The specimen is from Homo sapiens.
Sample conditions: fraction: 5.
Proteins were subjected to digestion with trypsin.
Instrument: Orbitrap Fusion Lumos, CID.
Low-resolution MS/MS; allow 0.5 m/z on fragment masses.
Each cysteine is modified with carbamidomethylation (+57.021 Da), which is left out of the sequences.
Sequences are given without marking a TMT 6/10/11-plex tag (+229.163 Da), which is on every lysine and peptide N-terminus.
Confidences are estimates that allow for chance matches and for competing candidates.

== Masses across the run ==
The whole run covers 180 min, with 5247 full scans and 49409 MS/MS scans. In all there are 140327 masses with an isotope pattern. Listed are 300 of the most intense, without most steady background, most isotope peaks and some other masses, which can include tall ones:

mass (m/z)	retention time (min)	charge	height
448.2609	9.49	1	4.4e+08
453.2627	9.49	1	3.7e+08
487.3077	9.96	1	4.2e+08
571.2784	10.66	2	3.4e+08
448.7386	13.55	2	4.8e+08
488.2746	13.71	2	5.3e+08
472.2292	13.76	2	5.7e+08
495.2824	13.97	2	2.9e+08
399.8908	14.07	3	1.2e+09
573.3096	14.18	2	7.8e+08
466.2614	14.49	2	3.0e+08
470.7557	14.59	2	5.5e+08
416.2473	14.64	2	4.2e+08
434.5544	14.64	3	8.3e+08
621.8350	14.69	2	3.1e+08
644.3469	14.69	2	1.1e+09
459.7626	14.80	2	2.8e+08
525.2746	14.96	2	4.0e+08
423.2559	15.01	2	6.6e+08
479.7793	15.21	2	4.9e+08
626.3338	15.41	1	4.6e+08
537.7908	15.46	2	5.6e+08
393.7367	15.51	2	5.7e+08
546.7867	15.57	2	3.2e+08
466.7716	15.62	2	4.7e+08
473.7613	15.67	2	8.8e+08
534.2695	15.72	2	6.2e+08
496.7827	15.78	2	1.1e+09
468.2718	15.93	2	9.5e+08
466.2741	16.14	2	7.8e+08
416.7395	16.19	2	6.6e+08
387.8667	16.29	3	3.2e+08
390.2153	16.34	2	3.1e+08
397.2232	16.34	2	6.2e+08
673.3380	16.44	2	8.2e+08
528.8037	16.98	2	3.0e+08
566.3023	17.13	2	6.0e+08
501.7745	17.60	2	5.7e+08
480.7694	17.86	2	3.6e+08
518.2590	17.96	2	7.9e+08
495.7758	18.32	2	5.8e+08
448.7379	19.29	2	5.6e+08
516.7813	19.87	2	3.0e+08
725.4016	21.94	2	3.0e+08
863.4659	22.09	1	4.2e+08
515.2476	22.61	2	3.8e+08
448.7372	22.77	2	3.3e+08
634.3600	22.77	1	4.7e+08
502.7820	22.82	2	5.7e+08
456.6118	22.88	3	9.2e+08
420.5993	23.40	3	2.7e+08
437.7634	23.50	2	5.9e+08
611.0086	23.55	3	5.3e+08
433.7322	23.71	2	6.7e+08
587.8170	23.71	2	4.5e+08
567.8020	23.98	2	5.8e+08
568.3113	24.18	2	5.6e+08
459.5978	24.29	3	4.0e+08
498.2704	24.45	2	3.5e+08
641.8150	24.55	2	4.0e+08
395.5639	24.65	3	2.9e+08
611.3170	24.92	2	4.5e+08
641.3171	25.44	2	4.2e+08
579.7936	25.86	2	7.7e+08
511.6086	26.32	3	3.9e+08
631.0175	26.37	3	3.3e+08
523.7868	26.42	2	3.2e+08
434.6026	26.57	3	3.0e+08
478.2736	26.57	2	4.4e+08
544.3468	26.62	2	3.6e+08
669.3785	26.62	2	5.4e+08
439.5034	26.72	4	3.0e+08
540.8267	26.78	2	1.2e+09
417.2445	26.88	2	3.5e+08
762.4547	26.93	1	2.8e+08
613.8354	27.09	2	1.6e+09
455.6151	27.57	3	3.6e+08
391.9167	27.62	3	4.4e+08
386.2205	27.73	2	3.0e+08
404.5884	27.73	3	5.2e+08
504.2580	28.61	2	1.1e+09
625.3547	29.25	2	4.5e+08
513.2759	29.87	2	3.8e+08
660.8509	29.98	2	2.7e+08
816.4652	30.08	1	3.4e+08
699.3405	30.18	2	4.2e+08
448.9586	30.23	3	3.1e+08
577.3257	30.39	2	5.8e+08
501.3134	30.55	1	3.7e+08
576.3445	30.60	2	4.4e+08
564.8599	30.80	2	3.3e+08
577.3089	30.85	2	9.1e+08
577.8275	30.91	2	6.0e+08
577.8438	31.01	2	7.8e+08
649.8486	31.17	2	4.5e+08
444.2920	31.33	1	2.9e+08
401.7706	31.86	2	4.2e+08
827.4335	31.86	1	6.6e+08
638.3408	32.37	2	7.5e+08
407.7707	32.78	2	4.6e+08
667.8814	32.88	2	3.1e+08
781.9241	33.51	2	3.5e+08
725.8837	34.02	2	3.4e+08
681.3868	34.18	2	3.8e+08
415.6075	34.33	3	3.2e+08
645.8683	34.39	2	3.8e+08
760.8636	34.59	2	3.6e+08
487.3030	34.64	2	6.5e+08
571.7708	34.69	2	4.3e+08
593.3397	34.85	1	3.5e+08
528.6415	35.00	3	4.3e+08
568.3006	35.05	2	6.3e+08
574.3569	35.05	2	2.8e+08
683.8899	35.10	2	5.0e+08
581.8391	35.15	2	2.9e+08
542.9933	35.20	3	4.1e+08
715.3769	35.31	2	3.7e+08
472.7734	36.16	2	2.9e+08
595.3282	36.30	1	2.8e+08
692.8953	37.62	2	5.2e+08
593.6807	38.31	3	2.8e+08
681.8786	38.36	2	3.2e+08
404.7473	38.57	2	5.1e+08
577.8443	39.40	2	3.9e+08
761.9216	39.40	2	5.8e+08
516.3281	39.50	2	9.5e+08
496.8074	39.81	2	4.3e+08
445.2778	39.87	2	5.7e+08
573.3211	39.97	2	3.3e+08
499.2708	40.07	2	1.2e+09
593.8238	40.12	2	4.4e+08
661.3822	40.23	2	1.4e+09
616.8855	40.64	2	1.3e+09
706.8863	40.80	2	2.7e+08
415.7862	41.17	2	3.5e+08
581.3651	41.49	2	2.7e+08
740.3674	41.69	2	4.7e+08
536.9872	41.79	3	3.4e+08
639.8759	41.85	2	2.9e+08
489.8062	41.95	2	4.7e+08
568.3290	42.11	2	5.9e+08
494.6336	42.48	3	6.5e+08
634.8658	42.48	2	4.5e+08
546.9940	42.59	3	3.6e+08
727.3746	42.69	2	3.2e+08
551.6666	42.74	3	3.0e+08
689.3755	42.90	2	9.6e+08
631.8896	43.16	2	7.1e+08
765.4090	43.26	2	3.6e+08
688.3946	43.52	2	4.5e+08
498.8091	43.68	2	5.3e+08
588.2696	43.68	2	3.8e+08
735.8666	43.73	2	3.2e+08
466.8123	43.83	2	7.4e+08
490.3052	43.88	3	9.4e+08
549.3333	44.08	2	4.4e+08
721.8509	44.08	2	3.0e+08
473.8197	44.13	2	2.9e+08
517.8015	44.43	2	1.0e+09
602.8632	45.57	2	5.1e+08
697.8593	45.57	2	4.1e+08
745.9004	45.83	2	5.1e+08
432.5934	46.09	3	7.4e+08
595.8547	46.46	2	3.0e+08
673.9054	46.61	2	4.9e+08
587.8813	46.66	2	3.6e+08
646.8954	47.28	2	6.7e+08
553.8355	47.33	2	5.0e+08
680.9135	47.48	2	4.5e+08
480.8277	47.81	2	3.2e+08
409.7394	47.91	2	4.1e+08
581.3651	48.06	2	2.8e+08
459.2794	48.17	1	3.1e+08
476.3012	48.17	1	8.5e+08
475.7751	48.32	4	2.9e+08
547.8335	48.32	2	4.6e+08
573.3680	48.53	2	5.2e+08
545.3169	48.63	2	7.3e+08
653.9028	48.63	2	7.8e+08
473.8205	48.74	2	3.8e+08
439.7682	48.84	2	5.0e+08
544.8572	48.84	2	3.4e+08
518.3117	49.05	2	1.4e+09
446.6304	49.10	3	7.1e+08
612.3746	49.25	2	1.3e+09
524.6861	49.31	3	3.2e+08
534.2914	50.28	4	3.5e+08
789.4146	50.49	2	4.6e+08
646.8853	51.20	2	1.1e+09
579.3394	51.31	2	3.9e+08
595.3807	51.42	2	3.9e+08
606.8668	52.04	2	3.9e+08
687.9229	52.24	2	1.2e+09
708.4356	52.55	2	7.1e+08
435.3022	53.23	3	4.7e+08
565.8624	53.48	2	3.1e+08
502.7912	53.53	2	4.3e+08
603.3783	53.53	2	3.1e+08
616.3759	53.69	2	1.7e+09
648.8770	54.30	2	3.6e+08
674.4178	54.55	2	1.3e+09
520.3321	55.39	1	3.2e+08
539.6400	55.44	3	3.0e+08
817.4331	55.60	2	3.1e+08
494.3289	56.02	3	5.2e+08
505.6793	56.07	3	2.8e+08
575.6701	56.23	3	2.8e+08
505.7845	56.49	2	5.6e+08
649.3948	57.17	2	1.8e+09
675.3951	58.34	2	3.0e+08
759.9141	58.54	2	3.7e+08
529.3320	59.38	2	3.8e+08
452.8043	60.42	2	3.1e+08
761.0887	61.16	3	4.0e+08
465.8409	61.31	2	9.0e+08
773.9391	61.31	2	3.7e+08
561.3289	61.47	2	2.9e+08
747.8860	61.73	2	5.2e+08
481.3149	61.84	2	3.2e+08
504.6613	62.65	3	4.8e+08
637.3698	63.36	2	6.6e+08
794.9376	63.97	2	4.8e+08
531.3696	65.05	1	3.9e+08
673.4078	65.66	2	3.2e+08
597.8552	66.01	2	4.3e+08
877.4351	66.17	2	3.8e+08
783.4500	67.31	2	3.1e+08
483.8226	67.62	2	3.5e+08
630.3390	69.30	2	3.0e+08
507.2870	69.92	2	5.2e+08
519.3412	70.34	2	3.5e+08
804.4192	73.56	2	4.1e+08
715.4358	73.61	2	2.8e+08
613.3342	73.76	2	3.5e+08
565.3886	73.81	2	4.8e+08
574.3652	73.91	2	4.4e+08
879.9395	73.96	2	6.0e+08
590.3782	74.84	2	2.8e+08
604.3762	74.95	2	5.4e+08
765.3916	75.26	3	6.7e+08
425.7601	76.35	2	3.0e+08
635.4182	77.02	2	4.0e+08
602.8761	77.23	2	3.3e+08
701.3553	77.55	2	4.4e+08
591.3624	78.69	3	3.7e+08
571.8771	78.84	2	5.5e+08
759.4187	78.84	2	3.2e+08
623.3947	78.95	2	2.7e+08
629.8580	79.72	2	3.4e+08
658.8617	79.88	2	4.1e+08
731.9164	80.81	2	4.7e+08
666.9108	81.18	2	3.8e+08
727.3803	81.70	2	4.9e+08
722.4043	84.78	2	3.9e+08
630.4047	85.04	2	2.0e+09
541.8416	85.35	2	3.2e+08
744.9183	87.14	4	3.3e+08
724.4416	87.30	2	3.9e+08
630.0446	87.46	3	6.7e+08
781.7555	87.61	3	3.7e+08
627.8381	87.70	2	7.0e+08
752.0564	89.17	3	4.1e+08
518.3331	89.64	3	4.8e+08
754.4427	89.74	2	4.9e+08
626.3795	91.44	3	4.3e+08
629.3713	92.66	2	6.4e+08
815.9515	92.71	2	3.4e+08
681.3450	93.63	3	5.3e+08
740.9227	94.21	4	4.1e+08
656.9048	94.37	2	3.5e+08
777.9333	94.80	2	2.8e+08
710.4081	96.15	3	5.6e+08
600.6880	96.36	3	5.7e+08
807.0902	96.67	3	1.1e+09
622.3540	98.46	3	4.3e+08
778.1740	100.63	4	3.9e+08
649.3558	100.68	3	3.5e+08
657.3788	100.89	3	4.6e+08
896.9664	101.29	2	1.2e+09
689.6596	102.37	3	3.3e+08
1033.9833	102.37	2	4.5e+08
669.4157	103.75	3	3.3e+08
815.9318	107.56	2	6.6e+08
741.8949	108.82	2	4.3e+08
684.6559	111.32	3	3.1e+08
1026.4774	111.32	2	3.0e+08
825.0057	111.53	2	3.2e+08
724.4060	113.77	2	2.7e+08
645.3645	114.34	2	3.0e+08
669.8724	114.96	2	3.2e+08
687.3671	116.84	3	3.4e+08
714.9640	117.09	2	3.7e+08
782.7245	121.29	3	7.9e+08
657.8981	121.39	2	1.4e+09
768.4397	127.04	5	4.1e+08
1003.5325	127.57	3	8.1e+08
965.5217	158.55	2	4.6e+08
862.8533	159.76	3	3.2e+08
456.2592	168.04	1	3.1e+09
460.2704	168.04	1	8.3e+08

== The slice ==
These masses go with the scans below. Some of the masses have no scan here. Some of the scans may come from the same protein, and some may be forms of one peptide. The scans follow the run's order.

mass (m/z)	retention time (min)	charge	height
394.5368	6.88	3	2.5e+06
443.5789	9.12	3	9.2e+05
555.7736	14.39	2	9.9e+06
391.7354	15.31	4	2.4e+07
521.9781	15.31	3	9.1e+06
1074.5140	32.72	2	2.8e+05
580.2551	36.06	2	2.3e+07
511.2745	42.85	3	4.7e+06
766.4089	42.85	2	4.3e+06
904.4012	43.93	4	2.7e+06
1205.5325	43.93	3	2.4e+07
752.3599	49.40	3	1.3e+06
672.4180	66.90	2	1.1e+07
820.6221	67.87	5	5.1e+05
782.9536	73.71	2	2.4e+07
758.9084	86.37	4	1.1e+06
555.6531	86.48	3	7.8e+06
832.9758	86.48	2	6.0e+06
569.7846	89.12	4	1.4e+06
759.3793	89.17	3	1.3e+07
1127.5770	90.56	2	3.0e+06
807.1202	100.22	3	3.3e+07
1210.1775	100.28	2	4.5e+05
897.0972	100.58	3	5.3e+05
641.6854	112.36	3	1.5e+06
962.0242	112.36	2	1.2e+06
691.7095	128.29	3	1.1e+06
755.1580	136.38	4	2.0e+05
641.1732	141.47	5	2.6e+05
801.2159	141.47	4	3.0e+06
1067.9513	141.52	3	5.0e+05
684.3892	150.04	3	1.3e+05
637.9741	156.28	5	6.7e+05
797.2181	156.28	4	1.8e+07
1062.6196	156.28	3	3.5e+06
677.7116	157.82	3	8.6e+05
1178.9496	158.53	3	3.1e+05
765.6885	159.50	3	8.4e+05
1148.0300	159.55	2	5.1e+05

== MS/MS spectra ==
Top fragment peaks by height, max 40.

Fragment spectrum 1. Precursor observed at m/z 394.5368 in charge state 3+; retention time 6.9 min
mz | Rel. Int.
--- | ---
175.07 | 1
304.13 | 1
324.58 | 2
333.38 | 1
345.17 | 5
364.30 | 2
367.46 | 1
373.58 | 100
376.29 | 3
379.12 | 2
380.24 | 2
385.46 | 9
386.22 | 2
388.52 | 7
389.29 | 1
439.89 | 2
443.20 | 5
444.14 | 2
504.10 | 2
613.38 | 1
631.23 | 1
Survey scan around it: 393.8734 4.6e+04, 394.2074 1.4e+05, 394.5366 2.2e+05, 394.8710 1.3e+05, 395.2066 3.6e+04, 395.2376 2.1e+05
Match: unknown

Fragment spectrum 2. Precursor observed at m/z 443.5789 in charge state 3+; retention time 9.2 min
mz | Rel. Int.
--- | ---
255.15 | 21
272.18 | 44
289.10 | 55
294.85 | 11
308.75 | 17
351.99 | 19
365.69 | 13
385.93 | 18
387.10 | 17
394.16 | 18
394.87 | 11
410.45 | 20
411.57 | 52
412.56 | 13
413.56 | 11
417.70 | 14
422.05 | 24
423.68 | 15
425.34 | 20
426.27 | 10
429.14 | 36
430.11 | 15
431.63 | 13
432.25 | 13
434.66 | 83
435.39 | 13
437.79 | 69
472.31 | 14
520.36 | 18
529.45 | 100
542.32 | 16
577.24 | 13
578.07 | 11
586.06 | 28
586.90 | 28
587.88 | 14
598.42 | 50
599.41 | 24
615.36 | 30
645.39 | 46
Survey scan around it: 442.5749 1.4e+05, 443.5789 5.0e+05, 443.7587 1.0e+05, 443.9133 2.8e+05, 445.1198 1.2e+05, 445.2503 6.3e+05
Match: RTENGVGNPR (high, 99%)
Explained peaks: [(255.15, "y2-NH3"), (272.18, "y2"), (308.75, "b3++"), (365.69, "b4++"), (394.16, "b5++"), (422.05, "y8++"), (437.79, "parent-H2O+++"), (472.31, "y9++ or b7++"), (529.45, "b8++"), (542.32, "y5"), (598.42, "b3-H2O")]

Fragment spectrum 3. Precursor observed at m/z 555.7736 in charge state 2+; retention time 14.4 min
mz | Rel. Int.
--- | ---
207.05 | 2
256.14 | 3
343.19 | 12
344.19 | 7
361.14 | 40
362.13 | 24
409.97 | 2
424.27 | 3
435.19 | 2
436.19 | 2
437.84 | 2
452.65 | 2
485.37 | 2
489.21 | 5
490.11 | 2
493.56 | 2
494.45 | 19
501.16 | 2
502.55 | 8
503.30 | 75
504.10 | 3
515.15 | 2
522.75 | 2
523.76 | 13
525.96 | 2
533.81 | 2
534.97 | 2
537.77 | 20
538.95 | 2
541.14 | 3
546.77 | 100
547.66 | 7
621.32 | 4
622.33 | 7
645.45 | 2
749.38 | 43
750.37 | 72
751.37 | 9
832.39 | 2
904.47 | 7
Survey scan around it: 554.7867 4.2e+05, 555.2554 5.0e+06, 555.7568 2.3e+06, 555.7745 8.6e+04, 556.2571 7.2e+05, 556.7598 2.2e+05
Match: no peptide assigned

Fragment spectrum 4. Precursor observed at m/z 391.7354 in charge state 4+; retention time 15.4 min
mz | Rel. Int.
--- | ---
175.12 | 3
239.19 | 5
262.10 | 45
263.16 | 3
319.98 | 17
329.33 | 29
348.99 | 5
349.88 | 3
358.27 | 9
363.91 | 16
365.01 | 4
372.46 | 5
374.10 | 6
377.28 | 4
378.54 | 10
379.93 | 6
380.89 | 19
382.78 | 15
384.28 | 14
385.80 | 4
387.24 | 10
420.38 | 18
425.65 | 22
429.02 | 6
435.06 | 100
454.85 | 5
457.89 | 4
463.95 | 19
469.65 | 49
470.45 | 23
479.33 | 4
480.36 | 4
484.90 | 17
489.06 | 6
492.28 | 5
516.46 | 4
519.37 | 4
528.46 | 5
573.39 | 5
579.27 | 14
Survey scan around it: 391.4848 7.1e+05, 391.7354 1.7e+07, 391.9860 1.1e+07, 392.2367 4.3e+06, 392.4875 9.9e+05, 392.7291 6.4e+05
Match: RKLESTESR (fairly high, 95%)
Explained peaks: [(175.12, "y1"), (262.10, "y2"), (329.33, "b4+++"), (358.27, "a1 or b5+++"), (387.24, "parent-H2O++++"), (435.06, "b7+++"), (492.28, "y4"), (579.27, "y5")]

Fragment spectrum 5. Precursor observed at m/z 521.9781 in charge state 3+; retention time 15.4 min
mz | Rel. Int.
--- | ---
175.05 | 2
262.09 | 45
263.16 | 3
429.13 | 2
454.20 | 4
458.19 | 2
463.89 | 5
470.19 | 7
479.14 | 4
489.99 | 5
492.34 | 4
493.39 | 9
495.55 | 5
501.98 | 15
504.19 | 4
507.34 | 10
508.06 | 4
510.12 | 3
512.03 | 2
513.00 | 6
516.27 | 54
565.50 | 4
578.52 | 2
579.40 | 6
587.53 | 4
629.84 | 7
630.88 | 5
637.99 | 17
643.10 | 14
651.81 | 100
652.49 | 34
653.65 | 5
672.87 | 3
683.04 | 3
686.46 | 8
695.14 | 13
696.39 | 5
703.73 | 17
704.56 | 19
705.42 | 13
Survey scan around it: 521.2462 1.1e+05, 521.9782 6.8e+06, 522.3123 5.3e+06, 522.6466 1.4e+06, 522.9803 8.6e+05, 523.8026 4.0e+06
The same neutral mass as scan 4, in a different charge state and at about the same time. Shared peaks include that scan's y1, y2, y4 and y5.
Match: RKLESTESR (high, 99%)
Explained peaks: [(175.05, "y1"), (262.09, "y2"), (492.34, "y4"), (493.39, "b4++"), (516.27, "parent-H2O+++"), (579.40, "y5"), (587.53, "b6++"), (643.10, "b7-H2O++"), (651.81, "b7++"), (686.46, "b8-H2O++")]

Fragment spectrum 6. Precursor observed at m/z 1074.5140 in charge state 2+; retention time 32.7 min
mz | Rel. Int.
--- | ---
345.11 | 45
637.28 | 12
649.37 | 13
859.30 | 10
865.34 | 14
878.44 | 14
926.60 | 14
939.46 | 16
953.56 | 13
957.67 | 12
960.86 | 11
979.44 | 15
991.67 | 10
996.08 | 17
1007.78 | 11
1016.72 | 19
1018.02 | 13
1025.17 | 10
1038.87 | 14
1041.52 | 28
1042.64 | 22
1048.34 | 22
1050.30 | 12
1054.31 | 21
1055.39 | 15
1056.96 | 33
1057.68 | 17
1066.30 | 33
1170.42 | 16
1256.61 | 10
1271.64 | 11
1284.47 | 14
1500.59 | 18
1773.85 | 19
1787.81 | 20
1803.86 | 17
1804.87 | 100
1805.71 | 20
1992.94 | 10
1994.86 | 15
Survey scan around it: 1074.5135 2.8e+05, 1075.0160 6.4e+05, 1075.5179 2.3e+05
Match: N(+0.98)YQQNYQNSESGEK (low, 60%); alternatively NYQQN(+0.98)YQNSESGEK (very low, 5%)
Explained peaks, taking the likeliest candidate: [(345.11, "b1"), (649.37, "y4"), (865.34, "y6"), (878.44, "b5"), (979.44, "y7"), (1041.52, "b6"), (1042.64, "b6 13C"), (1066.30, "parent-NH3++"), (1803.86, "y13")]

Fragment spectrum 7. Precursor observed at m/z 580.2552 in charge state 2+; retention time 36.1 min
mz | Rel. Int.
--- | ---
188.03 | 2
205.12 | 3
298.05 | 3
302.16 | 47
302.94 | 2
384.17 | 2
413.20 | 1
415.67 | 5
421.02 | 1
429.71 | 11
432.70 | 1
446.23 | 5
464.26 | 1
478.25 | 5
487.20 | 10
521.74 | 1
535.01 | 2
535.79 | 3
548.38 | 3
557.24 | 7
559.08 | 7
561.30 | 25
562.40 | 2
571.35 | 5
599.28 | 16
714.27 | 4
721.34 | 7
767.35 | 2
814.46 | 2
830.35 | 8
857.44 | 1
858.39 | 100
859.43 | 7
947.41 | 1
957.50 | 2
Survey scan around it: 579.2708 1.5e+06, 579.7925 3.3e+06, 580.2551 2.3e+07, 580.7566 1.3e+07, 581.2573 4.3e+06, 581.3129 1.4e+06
Match: TDDCHPW (high, 98%)
Explained peaks: [(205.12, "y1"), (302.16, "y2"), (429.71, "b5++"), (446.23, "b2"), (478.25, "b6++"), (561.30, "b3"), (562.40, "b3 13C"), (571.35, "parent-H2O++"), (599.28, "y4"), (714.27, "y5"), (721.34, "b4"), (830.35, "a5"), (858.39, "b5"), (859.43, "b5 13C")]

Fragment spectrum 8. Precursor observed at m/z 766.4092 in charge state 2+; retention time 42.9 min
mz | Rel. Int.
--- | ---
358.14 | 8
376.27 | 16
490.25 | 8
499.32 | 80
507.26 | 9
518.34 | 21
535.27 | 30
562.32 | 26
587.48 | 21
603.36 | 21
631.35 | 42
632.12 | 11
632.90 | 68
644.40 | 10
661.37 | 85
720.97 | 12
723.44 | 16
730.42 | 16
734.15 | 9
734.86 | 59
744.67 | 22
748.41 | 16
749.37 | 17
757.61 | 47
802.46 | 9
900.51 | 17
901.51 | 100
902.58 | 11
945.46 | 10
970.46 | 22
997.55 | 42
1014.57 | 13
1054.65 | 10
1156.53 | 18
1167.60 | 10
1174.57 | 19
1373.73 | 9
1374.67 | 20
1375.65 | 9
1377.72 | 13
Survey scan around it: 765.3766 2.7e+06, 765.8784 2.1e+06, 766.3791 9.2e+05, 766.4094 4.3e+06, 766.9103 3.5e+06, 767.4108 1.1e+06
Match: QCLPCGPGGK (high, 99%)
Explained peaks: [(358.14, "b1"), (376.27, "y1"), (518.34, "b2"), (587.48, "y4"), (603.36, "a3"), (631.35, "b3"), (644.40, "y5"), (757.61, "parent-H2O++"), (901.51, "y7"), (902.58, "y7 13C"), (945.46, "b6"), (997.55, "y8-NH3"), (1014.57, "y8"), (1156.53, "b9"), (1174.57, "y9")]

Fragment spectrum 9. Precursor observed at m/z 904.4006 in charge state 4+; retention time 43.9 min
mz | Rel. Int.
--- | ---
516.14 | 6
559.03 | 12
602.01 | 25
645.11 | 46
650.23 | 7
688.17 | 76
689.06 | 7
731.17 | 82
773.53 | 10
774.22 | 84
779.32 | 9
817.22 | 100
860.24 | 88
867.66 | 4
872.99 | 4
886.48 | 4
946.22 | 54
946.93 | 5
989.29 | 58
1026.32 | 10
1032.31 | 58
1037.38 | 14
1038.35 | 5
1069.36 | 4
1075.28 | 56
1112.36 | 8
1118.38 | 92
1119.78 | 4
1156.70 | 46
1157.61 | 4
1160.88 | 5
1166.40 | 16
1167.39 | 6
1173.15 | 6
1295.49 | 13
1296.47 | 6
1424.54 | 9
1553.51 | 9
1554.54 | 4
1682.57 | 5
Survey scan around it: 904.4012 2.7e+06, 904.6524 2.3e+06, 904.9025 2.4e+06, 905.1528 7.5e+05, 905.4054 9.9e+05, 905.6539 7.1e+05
Match: KKVEEEDEEEEEEEEEEEEEEDE (high, 99%)
Explained peaks: [(650.23, "y5"), (688.17, "b11+++"), (731.17, "b12+++"), (773.53, "b7++"), (774.22, "b13+++"), (779.32, "y6"), (817.22, "b14+++"), (860.24, "b15+++"), (946.22, "b17+++"), (989.29, "b18+++"), (1026.32, "y16-H2O++ or b19-H2O+++"), (1037.38, "y8"), (1038.35, "y8 13C"), (1075.28, "b20+++"), (1112.36, "b21-H2O+++"), (1118.38, "b21+++"), (1156.70, "b22+++"), (1160.88, "b13++"), (1166.40, "y9"), (1167.39, "y9 13C"), (1295.49, "y10"), (1296.47, "y10 13C"), (1424.54, "y11"), (1553.51, "y12"), (1554.54, "y12 13C"), (1682.57, "y13")]

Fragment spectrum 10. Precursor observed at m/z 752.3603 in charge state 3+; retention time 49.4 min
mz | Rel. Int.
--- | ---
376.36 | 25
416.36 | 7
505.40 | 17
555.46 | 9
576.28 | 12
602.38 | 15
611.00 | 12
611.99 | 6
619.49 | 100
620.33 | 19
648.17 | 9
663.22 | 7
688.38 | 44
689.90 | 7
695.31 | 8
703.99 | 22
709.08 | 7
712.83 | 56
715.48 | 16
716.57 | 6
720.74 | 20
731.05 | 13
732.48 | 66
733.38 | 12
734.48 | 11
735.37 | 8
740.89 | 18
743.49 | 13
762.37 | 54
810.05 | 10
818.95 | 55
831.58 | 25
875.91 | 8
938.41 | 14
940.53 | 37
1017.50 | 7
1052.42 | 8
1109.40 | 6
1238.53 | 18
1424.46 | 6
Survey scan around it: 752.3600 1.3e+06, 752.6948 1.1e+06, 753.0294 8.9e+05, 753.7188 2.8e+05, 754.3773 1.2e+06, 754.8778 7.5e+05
Match: SVCSDCNGEGEVINEK (high, 99%)
Explained peaks: [(376.36, "y1"), (416.36, "b2"), (505.40, "y2"), (555.46, "b8++"), (576.28, "b3"), (602.38, "y9++ or y3-NH3"), (611.00, "b9-H2O++"), (619.49, "y3"), (620.33, "y3 13C"), (648.17, "b10++"), (703.99, "b11-H2O++"), (712.83, "b11++"), (715.48, "y4-NH3"), (716.57, "y4-NH3 13C"), (732.48, "y4"), (733.38, "y4 13C"), (762.37, "b12++"), (810.05, "b13-H2O++"), (818.95, "b13++"), (831.58, "y5"), (875.91, "b14++"), (938.41, "b6"), (940.53, "b15++"), (1017.50, "y7"), (1052.42, "b7"), (1109.40, "b8"), (1238.53, "b9"), (1424.46, "b11")]

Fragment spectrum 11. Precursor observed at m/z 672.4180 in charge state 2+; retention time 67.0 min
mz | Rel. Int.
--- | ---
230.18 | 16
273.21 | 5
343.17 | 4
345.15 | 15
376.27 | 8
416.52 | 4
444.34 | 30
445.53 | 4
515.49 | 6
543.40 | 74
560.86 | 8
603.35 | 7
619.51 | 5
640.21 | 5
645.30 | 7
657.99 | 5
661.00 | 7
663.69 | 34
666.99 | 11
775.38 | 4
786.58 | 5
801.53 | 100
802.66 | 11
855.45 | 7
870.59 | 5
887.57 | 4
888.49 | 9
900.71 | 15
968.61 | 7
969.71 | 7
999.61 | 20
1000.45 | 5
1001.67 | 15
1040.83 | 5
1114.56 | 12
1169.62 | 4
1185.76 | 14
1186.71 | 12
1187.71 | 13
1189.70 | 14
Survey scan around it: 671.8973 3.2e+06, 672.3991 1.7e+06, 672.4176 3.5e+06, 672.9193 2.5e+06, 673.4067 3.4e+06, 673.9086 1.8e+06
Match: DVVPTNLK (high, 99%)
Explained peaks: [(345.15, "b1"), (376.27, "y1"), (444.34, "b2"), (445.53, "b2 13C"), (515.49, "a3"), (543.40, "b3"), (603.35, "y3"), (663.69, "parent-H2O++"), (801.53, "y5"), (802.66, "y5 13C"), (855.45, "b6"), (900.71, "y6"), (968.61, "b7"), (999.61, "y7"), (1000.45, "y7 13C")]

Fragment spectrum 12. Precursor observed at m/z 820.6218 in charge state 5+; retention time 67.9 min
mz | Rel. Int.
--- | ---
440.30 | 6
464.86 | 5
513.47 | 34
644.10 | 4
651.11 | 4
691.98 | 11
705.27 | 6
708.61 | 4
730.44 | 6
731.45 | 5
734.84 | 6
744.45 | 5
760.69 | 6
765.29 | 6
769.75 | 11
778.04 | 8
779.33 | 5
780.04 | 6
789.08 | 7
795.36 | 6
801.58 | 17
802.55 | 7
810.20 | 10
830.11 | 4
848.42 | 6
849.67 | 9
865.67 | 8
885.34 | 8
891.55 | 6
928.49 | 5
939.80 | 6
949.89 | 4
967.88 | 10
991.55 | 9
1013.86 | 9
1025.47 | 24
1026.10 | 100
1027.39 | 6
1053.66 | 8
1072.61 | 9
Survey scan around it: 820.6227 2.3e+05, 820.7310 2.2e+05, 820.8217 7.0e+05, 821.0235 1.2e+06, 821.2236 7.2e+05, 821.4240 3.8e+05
Match: none found

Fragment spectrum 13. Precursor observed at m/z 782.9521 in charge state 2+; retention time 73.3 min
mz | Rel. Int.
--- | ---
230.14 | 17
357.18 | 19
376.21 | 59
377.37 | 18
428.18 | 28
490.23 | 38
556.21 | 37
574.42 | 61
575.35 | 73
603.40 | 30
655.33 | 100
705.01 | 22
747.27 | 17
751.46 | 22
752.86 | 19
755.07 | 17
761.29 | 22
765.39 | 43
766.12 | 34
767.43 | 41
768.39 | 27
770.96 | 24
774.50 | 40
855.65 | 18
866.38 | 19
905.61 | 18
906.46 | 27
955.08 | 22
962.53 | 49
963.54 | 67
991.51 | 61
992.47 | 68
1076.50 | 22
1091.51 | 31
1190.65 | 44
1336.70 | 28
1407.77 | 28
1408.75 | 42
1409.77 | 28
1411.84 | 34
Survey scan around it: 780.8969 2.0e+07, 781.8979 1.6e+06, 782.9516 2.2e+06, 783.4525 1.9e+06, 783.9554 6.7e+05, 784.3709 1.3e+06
Match: PYLGSEDVVK (high, 99%)
Explained peaks: [(376.21, "y1"), (377.37, "y1 13C"), (490.23, "b2"), (574.42, "y3"), (575.35, "a3"), (603.40, "b3"), (905.61, "y6"), (962.53, "y7"), (991.51, "b7")]

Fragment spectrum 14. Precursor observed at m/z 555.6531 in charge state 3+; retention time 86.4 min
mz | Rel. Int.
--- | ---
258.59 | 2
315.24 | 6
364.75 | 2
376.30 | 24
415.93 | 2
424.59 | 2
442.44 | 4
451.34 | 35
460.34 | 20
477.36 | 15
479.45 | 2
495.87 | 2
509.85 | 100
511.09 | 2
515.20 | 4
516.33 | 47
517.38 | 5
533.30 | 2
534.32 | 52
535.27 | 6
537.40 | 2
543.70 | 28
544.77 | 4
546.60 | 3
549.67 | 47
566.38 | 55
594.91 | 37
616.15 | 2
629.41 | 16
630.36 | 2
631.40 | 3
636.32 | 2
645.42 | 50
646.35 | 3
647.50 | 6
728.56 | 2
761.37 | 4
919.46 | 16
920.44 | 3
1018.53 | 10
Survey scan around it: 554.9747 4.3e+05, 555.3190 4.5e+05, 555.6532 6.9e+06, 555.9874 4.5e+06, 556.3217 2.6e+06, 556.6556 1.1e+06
Match: DSTDISAVLGTK (high, 99%)
Explained peaks: [(376.30, "y1"), (415.93, "b6-H2O++"), (451.34, "b7-H2O++"), (460.34, "b7++ or y2-NH3"), (477.36, "y2"), (515.20, "b3-H2O"), (516.33, "y3-H2O"), (533.30, "b3"), (534.32, "y3"), (535.27, "y3 13C"), (549.67, "parent-H2O+++"), (566.38, "b9++"), (594.91, "b10++"), (629.41, "y4-H2O"), (645.42, "b11++"), (647.50, "y4"), (761.37, "b5"), (919.46, "b7"), (920.44, "b7 13C"), (1018.53, "b8")]

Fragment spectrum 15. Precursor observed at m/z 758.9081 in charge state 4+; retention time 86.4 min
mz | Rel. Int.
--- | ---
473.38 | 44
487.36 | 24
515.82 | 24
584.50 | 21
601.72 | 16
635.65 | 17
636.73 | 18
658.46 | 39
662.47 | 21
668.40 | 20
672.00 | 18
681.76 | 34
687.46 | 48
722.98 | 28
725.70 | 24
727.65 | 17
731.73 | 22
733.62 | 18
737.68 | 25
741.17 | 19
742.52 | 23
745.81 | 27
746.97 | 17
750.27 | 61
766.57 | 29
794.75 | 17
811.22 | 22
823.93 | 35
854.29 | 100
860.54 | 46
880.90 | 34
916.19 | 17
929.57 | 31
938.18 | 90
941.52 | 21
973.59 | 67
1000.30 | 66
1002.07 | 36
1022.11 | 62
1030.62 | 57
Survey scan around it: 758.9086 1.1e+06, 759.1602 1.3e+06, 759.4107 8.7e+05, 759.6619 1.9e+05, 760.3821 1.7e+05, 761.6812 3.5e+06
Match: QLLM(+15.99)ELGQNNDSEIEENKPK (high, 99%)
Explained peaks: [(473.38, "y2"), (584.50, "b3"), (658.46, "y7++"), (668.40, "y13+++"), (687.46, "y14+++"), (722.98, "y8++"), (742.52, "b11-H2O++"), (766.57, "y9++"), (823.93, "y10++"), (860.54, "b5"), (880.90, "y11++"), (916.19, "b14++"), (938.18, "y12++"), (973.59, "b6"), (1002.07, "y13++"), (1030.62, "b7 or y14++")]

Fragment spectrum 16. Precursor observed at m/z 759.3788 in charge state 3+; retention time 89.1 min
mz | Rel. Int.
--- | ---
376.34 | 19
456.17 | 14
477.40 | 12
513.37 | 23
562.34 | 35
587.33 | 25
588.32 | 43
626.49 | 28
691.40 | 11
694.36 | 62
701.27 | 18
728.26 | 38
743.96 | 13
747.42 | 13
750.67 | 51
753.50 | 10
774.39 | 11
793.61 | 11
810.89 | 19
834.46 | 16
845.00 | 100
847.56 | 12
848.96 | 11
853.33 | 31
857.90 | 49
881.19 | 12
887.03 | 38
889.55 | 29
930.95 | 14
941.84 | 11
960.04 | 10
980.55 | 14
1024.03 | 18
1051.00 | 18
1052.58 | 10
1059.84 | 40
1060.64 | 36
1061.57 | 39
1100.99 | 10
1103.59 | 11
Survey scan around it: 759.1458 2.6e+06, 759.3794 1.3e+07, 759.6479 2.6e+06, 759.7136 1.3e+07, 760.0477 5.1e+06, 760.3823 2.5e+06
Match: SVGDGETVEFDVVEGEK with a sodium ion in place of a proton (+21.982 Da) (unlocalised) (fairly high, 90%)
Explained peaks: [(376.34, "y1"), (562.34, "y3"), (587.33, "y8++"), (588.32, "b4"), (691.40, "y4"), (694.36, "b11++"), (701.27, "y10++"), (743.96, "b12++"), (753.50, "parent-H2O+++"), (774.39, "b6"), (793.61, "b13++"), (845.00, "y13++"), (848.96, "b14-H2O++"), (857.90, "b14++"), (889.55, "y6"), (930.95, "y15++"), (980.55, "y16++"), (1103.59, "b9")]

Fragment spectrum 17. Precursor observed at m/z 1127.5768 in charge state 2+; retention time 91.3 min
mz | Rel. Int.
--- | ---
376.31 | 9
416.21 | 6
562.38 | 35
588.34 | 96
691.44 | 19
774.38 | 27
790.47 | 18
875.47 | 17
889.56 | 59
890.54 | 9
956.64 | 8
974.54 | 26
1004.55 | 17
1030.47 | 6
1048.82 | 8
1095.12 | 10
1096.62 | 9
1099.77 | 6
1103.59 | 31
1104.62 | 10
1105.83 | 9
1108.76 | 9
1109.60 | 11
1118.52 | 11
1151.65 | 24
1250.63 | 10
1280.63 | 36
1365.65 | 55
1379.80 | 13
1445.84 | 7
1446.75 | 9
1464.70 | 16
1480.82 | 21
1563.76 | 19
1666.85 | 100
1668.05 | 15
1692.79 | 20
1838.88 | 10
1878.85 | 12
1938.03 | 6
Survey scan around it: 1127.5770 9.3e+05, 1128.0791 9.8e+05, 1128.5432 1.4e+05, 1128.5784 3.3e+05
Compared with scan 16, this peptide measures about 21.98 Da lighter. Recurring here: scan 16's b4, b6, b9, y1, y3, y4 and y6.
Match: SVGDGETVEFDVVEGEK (high, 99%)
Explained peaks: [(376.31, "y1"), (416.21, "b2"), (562.38, "y3"), (588.34, "b4"), (691.44, "y4"), (774.38, "b6"), (790.47, "y5"), (875.47, "b7"), (889.56, "y6"), (890.54, "y6 13C"), (956.64, "b8-H2O"), (974.54, "b8"), (1004.55, "y7"), (1103.59, "b9"), (1104.62, "b9 13C"), (1118.52, "parent-H2O++"), (1151.65, "y8"), (1250.63, "b10"), (1280.63, "y9"), (1365.65, "b11"), (1379.80, "y10"), (1446.75, "b12-H2O"), (1464.70, "b12"), (1480.82, "y11"), (1563.76, "b13"), (1666.85, "y13"), (1692.79, "b14"), (1838.88, "y15"), (1878.85, "b16"), (1938.03, "y16")]

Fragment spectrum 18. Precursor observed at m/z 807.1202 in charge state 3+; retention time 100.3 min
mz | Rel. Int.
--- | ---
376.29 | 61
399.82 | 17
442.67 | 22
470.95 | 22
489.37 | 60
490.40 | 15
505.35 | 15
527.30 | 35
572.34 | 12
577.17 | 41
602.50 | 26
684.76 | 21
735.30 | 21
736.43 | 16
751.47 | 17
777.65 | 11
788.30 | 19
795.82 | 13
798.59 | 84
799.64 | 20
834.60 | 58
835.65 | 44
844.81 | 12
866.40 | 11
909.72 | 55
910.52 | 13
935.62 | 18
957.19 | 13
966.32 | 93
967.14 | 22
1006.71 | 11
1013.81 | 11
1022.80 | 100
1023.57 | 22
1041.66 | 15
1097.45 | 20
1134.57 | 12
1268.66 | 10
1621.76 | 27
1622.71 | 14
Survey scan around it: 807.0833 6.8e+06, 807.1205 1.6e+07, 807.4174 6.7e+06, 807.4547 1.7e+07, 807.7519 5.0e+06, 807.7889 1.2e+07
Match: TQLYVTAQDEDQPVLLK (high, 99%)
Explained peaks: [(376.29, "y1"), (399.82, "y5++"), (489.37, "y2"), (490.40, "y2 13C"), (572.34, "b3"), (602.50, "y3"), (735.30, "b4"), (798.59, "y5"), (799.64, "y5 13C"), (834.60, "b5"), (909.72, "b14++"), (935.62, "b6"), (957.19, "b15-H2O++"), (966.32, "b15++"), (1006.71, "b7"), (1013.81, "b16-H2O++"), (1022.80, "b16++"), (1041.66, "y7"), (1134.57, "b8"), (1621.76, "b12"), (1622.71, "b12 13C")]

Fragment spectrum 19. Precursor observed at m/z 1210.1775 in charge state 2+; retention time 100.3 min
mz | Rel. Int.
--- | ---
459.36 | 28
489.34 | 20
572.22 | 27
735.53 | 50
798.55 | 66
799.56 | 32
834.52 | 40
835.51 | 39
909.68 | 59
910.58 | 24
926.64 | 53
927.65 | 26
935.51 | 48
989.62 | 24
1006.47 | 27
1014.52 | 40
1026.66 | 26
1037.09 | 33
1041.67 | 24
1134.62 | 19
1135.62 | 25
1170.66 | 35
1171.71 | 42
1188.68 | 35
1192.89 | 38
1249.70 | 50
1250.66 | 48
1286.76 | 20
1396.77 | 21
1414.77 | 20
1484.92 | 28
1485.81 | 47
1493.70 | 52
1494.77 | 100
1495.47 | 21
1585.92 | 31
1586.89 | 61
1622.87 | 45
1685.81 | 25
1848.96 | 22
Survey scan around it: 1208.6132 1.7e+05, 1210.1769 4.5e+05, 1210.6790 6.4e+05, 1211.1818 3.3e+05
The same neutral mass as scan 18, at another charge and at about the same time. The peaks in common include that scan's b4, b5, b6, b7, b8, y2, y5 and y7.
Match: TQLYVTAQDEDQPVLLK (high, 99%)
Explained peaks: [(459.36, "b2"), (489.34, "y2"), (572.22, "b3"), (735.53, "b4"), (798.55, "y5"), (799.56, "y5 13C"), (834.52, "b5"), (926.64, "y6"), (927.65, "y6 13C"), (935.51, "b6"), (989.62, "b7-NH3"), (1006.47, "b7"), (1041.67, "y7"), (1134.62, "b8"), (1170.66, "y8"), (1249.70, "b9"), (1250.66, "b9 13C"), (1396.77, "y10-NH3"), (1484.92, "y11"), (1493.70, "b11"), (1585.92, "y12")]

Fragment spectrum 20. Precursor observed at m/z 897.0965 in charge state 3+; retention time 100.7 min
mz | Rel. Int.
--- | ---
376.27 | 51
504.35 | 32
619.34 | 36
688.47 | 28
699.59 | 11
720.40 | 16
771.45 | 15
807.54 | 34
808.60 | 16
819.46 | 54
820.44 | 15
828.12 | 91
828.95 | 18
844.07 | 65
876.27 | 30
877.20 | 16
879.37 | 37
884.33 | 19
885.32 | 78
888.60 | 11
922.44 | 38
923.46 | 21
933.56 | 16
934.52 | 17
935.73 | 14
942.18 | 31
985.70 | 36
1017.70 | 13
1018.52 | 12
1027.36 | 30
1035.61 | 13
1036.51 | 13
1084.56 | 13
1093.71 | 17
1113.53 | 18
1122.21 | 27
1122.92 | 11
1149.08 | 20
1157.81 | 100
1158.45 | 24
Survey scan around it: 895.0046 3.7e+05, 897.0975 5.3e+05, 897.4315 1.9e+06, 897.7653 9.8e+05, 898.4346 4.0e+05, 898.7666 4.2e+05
Match: LMTIMDSM(+15.99)NDQELDSTDGAK (fairly high, 95%)
Explained peaks: [(376.27, "y1"), (504.35, "y3"), (619.34, "y4"), (688.47, "b4"), (699.59, "b10++"), (720.40, "y5"), (807.54, "y6"), (808.60, "y6 13C"), (819.46, "b5"), (820.44, "b5 13C"), (828.12, "b12++"), (884.33, "b13++"), (922.44, "y7"), (923.46, "y7 13C"), (934.52, "b6"), (942.18, "b14++"), (985.70, "b15++"), (1035.61, "y8"), (1084.56, "b17-H2O++"), (1093.71, "b17++"), (1122.21, "b18++"), (1157.81, "b19++")]

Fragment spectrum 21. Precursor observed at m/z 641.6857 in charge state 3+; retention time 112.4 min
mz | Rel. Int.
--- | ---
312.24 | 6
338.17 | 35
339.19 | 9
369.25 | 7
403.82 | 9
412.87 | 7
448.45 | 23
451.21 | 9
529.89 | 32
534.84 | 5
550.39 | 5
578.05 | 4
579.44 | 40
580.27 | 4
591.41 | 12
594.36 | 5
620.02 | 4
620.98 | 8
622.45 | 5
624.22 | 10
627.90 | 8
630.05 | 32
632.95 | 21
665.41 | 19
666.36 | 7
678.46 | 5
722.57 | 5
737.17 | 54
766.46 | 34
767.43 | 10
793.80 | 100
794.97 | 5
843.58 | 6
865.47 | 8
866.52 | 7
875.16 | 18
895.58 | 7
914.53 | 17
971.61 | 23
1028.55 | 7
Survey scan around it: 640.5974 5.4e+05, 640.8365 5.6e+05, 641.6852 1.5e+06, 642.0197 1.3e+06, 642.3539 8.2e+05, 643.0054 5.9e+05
Match: GPPITEAYVTDVLYR (high, 99%)
Explained peaks: [(338.17, "y2"), (448.45, "b7++"), (451.21, "y3"), (529.89, "b8++"), (579.44, "b9++"), (594.36, "b4"), (620.98, "b10-H2O++"), (630.05, "b10++"), (665.41, "y5"), (666.36, "y5 13C"), (737.17, "b12++"), (766.46, "y6"), (767.43, "y6 13C"), (793.80, "b13++"), (865.47, "y7"), (875.16, "b14++"), (895.58, "b7"), (1028.55, "y8")]

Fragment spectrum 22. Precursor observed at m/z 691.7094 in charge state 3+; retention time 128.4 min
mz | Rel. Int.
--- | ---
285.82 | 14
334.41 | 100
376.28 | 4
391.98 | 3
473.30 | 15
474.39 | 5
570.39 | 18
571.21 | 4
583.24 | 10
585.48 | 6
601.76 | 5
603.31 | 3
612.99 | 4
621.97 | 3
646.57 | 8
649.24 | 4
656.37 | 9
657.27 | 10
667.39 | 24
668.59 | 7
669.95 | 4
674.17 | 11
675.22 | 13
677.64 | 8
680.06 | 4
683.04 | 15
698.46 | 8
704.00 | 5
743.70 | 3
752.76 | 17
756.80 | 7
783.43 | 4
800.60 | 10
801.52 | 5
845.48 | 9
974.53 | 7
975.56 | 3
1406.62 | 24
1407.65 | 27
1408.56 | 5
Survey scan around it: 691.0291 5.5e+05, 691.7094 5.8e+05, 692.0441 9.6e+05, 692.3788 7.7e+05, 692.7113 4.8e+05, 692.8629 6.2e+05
Match: LLELFEDDSDPPPK (high, 99%)
Explained peaks: [(285.82, "y3++"), (334.41, "y4++"), (376.28, "y1"), (391.98, "y5++"), (473.30, "y2"), (474.39, "y2 13C"), (570.39, "y3"), (571.21, "y3 13C"), (585.48, "b3"), (603.31, "b8++"), (646.57, "b9++"), (667.39, "y4"), (698.46, "b4"), (704.00, "b10++"), (752.76, "b11++"), (800.60, "y12-H2O++ or b12++"), (845.48, "b5"), (974.53, "b6"), (975.56, "b6 13C"), (1406.62, "b10")]

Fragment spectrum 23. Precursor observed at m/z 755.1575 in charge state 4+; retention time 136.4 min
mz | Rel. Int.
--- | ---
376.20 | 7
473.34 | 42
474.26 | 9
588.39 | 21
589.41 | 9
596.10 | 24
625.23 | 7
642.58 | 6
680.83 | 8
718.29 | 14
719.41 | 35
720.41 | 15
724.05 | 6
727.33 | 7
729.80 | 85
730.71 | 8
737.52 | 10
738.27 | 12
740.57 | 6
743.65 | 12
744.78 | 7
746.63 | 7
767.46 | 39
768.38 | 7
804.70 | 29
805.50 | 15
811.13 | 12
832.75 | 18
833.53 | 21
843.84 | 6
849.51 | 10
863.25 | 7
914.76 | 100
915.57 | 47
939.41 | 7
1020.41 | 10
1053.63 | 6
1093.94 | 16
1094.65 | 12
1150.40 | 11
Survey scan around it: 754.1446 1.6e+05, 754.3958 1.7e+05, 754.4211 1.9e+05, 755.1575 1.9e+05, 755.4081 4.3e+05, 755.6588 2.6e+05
Match: EKADAIYNMIGYPNFIMDPK (high, 99%)
Explained peaks: [(376.20, "y1"), (473.34, "y2"), (474.26, "y2 13C"), (588.39, "y3"), (589.41, "y3 13C"), (596.10, "y8++"), (719.41, "y4"), (720.41, "y4 13C"), (804.70, "b10++"), (914.76, "b12++"), (1020.41, "b14++"), (1093.94, "b15++"), (1150.40, "b16++")]

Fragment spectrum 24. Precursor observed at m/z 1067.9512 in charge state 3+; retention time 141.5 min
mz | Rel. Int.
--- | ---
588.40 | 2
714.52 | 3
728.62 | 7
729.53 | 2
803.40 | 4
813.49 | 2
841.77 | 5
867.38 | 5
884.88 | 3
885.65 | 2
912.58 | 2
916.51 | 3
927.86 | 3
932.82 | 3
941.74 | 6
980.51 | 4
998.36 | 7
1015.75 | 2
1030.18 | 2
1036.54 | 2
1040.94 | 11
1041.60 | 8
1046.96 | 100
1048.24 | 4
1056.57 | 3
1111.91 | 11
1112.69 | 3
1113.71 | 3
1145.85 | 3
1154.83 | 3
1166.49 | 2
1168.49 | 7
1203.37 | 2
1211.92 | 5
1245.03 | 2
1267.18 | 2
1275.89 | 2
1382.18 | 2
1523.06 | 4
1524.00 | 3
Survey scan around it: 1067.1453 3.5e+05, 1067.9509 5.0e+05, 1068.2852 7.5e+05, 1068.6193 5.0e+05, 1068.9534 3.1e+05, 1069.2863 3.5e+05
Match: VGNLTVVGKEPESILQVLSQM(+15.99)EK (high, 99%)
Explained peaks: [(714.52, "b5"), (728.62, "b10++"), (813.49, "b6"), (841.77, "b12++"), (867.38, "y5"), (912.58, "b7"), (980.51, "y6"), (998.36, "b15++"), (1111.91, "b17++"), (1145.85, "y16++"), (1211.92, "b19++"), (1245.03, "y18++"), (1275.89, "b20++")]

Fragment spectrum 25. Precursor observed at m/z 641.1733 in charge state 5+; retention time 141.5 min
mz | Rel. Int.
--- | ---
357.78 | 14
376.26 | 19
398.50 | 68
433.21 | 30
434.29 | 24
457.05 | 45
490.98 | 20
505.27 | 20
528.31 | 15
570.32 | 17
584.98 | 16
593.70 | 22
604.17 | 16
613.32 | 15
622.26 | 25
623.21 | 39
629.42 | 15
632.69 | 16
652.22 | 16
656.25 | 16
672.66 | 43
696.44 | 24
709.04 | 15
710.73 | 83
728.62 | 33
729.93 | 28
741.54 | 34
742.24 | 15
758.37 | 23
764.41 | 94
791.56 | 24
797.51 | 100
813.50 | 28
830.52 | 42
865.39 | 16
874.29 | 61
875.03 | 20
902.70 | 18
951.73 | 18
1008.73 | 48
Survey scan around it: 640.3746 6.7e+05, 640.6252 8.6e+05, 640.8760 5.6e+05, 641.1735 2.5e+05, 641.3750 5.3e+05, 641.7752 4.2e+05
Match: VGNLTVVGKEPESILQVLSQM(+15.99)EK (high, 99%)
Explained peaks: [(376.26, "y1"), (490.98, "y6++"), (505.27, "y2"), (613.32, "b4"), (652.22, "y3"), (696.44, "b5-H2O"), (728.62, "b10++"), (764.41, "y16+++"), (797.51, "y17+++"), (813.50, "b6"), (830.52, "y18+++"), (874.29, "y13++")]

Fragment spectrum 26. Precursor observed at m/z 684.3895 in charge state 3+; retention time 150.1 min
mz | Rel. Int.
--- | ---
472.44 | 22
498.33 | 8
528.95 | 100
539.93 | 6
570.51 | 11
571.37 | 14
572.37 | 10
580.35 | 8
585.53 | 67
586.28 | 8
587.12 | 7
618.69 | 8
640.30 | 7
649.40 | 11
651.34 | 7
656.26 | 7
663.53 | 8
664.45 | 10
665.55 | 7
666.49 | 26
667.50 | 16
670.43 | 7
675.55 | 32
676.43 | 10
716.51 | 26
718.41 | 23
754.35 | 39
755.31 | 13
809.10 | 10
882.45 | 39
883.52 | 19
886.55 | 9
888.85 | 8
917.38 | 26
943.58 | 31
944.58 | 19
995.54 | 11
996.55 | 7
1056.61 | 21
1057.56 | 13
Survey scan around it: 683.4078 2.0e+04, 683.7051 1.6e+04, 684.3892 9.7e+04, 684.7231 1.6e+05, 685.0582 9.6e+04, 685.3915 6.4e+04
Match: EIVFPAGILQAPFYTR (high, 99%)
Explained peaks: [(472.44, "b2 or b7++"), (498.33, "y8++"), (528.95, "b8++"), (571.37, "b3"), (585.53, "b9++"), (640.30, "b10-H2O++"), (649.40, "b10++"), (718.41, "b4"), (754.35, "y6"), (755.31, "y6 13C"), (882.45, "y7"), (883.52, "y7 13C"), (886.55, "b6"), (888.85, "b14++"), (943.58, "b7"), (944.58, "b7 13C"), (995.54, "y8"), (996.55, "y8 13C"), (1056.61, "b8"), (1057.56, "b8 13C")]

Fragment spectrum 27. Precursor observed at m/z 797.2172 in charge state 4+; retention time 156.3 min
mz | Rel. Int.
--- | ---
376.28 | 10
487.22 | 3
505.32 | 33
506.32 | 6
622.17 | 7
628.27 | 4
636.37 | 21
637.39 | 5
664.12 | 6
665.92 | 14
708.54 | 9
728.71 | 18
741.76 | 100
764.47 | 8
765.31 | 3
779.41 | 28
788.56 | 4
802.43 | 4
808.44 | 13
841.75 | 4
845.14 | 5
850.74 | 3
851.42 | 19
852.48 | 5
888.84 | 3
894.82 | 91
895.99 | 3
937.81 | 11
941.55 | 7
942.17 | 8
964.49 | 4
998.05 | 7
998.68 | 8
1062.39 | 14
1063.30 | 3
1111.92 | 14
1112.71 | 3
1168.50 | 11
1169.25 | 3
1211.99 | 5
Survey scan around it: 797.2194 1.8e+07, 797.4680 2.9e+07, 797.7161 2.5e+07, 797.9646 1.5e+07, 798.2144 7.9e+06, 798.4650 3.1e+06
Compared with scan 25, the neutral mass is about 15.99 Da lighter. Recurring here: scan 25's b10++, y1 and y2. Shifted by that mass: scan 25's y3 to 636.37.
Match: VGNLTVVGKEPESILQVLSQMEK (high, 99%)
Explained peaks: [(376.28, "y1"), (487.22, "y2-H2O"), (505.32, "y2"), (506.32, "y2 13C"), (636.37, "y3"), (637.39, "y3 13C"), (664.12, "b9++"), (728.71, "b10++"), (764.47, "y4"), (765.31, "y4 13C"), (808.44, "y12-H2O++"), (841.75, "b12++"), (851.42, "y5"), (852.48, "y5 13C"), (964.49, "y6"), (998.05, "b15++"), (1062.39, "b16++"), (1111.92, "b17++"), (1168.50, "b18++"), (1211.99, "b19++")]

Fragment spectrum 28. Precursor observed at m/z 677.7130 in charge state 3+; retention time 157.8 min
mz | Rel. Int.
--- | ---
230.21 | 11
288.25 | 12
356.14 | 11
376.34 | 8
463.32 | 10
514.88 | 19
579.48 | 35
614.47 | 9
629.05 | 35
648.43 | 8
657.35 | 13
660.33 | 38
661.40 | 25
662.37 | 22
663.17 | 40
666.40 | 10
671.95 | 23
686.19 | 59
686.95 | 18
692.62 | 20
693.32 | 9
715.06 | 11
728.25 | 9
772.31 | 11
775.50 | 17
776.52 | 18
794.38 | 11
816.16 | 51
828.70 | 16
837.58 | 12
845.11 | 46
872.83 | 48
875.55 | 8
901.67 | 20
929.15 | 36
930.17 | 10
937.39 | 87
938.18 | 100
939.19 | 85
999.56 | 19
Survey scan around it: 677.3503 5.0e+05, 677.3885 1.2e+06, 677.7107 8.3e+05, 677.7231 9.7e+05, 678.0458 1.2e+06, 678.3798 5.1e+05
Match: LDQWGQAEVLNFLLR (fairly high, 90%)
Explained peaks: [(288.25, "y2"), (514.88, "b7++"), (579.48, "b8++"), (629.05, "b9++"), (671.95, "parent-H2O+++"), (772.31, "b4"), (775.50, "y6"), (816.16, "b12++"), (845.11, "y14++"), (872.83, "b13++"), (929.15, "b14++")]

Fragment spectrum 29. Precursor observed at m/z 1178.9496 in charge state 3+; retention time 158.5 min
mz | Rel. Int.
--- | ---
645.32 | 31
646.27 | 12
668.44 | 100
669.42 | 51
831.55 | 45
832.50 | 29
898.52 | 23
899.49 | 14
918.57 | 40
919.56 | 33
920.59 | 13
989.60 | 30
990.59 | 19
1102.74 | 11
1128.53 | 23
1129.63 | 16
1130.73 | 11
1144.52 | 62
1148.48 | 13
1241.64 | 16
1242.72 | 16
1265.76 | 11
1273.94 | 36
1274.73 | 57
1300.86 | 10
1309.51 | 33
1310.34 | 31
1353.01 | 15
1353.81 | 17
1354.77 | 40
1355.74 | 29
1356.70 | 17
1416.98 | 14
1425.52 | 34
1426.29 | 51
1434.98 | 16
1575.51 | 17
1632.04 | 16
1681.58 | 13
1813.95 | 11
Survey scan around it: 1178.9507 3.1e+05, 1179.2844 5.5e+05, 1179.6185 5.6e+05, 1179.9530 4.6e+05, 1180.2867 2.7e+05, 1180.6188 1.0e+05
Match: DSVNPGVMVLLGCGALSSTCGQLASYPLALVR (fairly high, 90%)
Explained peaks: [(645.32, "b4"), (646.27, "b4 13C"), (668.44, "y6"), (669.42, "y6 13C"), (831.55, "y7"), (832.50, "y7 13C"), (898.52, "b7"), (899.49, "b7 13C"), (918.57, "y8"), (989.60, "y9"), (990.59, "y9 13C"), (1102.74, "y10"), (1128.53, "b9"), (1129.63, "b9 13C"), (1241.64, "b10"), (1273.94, "b23++"), (1309.51, "b24++"), (1353.01, "b25++"), (1354.77, "b11"), (1355.74, "b11 13C"), (1425.52, "b26-H2O++")]

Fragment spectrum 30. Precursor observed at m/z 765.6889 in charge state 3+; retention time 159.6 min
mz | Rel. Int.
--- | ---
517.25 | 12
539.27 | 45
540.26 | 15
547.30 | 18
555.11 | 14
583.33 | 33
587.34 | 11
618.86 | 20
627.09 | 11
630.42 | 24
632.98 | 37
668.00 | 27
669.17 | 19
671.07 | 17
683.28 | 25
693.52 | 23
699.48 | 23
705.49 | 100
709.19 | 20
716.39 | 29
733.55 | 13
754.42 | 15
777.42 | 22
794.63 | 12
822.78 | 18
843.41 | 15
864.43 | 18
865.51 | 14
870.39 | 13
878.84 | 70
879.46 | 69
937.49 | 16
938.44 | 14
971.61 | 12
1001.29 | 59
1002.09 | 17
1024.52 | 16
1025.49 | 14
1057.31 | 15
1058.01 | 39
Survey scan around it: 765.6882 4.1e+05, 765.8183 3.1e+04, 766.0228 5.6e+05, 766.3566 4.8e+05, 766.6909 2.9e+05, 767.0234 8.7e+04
Match: MGVLFCSSCCPDLPFIY (fairly high, 90%)
Explained peaks: [(517.25, "b3"), (539.27, "y4"), (540.26, "y4 13C"), (547.30, "b8-H2O++"), (630.42, "b4"), (716.39, "b10++"), (777.42, "b5"), (864.43, "y7"), (878.84, "b13++"), (937.49, "b6"), (1001.29, "b15++"), (1024.52, "y8 or b7")]

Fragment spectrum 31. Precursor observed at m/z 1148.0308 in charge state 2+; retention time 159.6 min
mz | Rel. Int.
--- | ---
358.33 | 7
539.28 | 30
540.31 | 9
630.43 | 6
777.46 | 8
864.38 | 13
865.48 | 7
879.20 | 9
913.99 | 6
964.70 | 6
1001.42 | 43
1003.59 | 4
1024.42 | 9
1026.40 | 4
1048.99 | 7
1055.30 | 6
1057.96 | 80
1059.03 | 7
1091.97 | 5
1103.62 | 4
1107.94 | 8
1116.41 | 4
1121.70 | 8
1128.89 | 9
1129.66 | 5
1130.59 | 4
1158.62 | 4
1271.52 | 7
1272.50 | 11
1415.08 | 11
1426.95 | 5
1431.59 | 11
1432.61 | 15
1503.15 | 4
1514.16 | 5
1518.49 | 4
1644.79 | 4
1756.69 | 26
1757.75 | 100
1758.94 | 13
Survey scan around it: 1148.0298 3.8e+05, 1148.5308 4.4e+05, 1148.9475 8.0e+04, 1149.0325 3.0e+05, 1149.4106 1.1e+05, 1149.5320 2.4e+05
Same neutral mass as scan 30, in a different charge state and at about the same time. The peaks in common include that scan's b4, b5, y4 and y7.
Match: MGVLFCSSCCPDLPFIY (fairly high, 90%)
Explained peaks: [(539.28, "y4"), (540.31, "y4 13C"), (630.43, "b4"), (777.46, "b5"), (864.38, "y7"), (865.48, "y7 13C"), (1024.42, "y8 or b7"), (1431.59, "b10"), (1518.49, "y12"), (1756.69, "b13")]

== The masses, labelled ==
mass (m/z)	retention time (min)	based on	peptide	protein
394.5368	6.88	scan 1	unknown	-
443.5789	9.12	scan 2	RTENGVGNPR	PPP1R13B
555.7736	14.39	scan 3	unknown	-
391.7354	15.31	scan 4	RKLESTESR	LMNA
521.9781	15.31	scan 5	RKLESTESR	LMNA
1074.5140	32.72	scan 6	N(+0.98)YQQNYQNSESGEK (uncertain)	YBX1, if the peptide is right
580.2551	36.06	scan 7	TDDCHPW	GOT1
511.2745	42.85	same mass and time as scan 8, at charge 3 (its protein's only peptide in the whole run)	QCLPCGPGGK	AVP (rests on one peptide)
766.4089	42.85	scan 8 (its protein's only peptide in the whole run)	QCLPCGPGGK	AVP (rests on one peptide)
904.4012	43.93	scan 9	KKVEEEDEEEEEEEEEEEEEEDE	HMGB3
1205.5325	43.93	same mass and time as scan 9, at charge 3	KKVEEEDEEEEEEEEEEEEEEDE	HMGB3
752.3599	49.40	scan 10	SVCSDCNGEGEVINEK	DNAJA2
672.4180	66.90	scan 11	DVVPTNLK	ORC1
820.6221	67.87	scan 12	unknown	-
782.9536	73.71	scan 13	PYLGSEDVVK	AP4B1
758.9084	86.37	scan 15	QLLM(+15.99)ELGQNNDSEIEENKPK	PPIP5K2
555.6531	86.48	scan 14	DSTDISAVLGTK	TACC1
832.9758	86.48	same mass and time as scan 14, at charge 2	DSTDISAVLGTK	TACC1
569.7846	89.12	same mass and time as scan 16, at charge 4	SVGDGETVEFDVVEGEK plus a sodium ion in place of a proton (+21.982 Da), site not determined	YBX1 (or a close relative)
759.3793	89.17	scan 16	SVGDGETVEFDVVEGEK, carrying a sodium ion in place of a proton (+21.982 Da) at an undetermined site	YBX1 (or a close relative)
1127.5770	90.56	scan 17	SVGDGETVEFDVVEGEK	YBX1 (or a close relative)
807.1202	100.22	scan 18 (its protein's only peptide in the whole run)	TQLYVTAQDEDQPVLLK	IL1A (rests on one peptide)
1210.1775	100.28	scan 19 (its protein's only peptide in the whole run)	TQLYVTAQDEDQPVLLK	IL1A (rests on one peptide)
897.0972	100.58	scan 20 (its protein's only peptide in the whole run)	LMTIMDSM(+15.99)NDQELDSTDGAK	SRP54 (rests on one peptide)
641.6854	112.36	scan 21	GPPITEAYVTDVLYR	SMG1
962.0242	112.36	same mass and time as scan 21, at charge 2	GPPITEAYVTDVLYR	SMG1
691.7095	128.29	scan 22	LLELFEDDSDPPPK	ORC1
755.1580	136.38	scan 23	EKADAIYNMIGYPNFIMDPK	ECE1
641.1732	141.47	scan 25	VGNLTVVGKEPESILQVLSQM(+15.99)EK	GOT1
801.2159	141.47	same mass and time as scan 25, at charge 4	VGNLTVVGKEPESILQVLSQM(+15.99)EK	GOT1
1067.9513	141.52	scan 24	VGNLTVVGKEPESILQVLSQM(+15.99)EK	GOT1
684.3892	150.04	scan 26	EIVFPAGILQAPFYTR	ECE1
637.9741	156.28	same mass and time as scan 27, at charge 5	VGNLTVVGKEPESILQVLSQMEK	GOT1
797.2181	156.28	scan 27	VGNLTVVGKEPESILQVLSQMEK	GOT1
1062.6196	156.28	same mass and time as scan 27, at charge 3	VGNLTVVGKEPESILQVLSQMEK	GOT1
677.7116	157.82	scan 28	LDQWGQAEVLNFLLR	AP4B1
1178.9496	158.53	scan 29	DSVNPGVMVLLGCGALSSTCGQLASYPLALVR	SLC25A24
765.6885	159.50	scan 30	MGVLFCSSCCPDLPFIY	PWP1
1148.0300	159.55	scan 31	MGVLFCSSCCPDLPFIY	PWP1

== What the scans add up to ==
- Scans 7, 24, 25 and 27: 2 peptides of Aspartate aminotransferase, cytoplasmic (GOT1, P17174). These scans cover residues 43-49 and 268-290 of its 413 residues.
- Scans 11 and 22: 2 peptides of Origin recognition complex subunit 1 (ORC1, Q13415). These scans cover residues 68-81 and 142-149 of its 861 residues.
- Scans 13 and 28: 2 peptides of AP-4 complex subunit beta-1 (AP4B1, Q9Y6B7). These scans cover residues 2-11 and 210-224 of its 739 residues.
- Scans 23 and 26: 2 peptides of Endothelin-converting enzyme 1 (ECE1, P42892). These scans cover residues 495-514 and 575-590 of its 770 residues.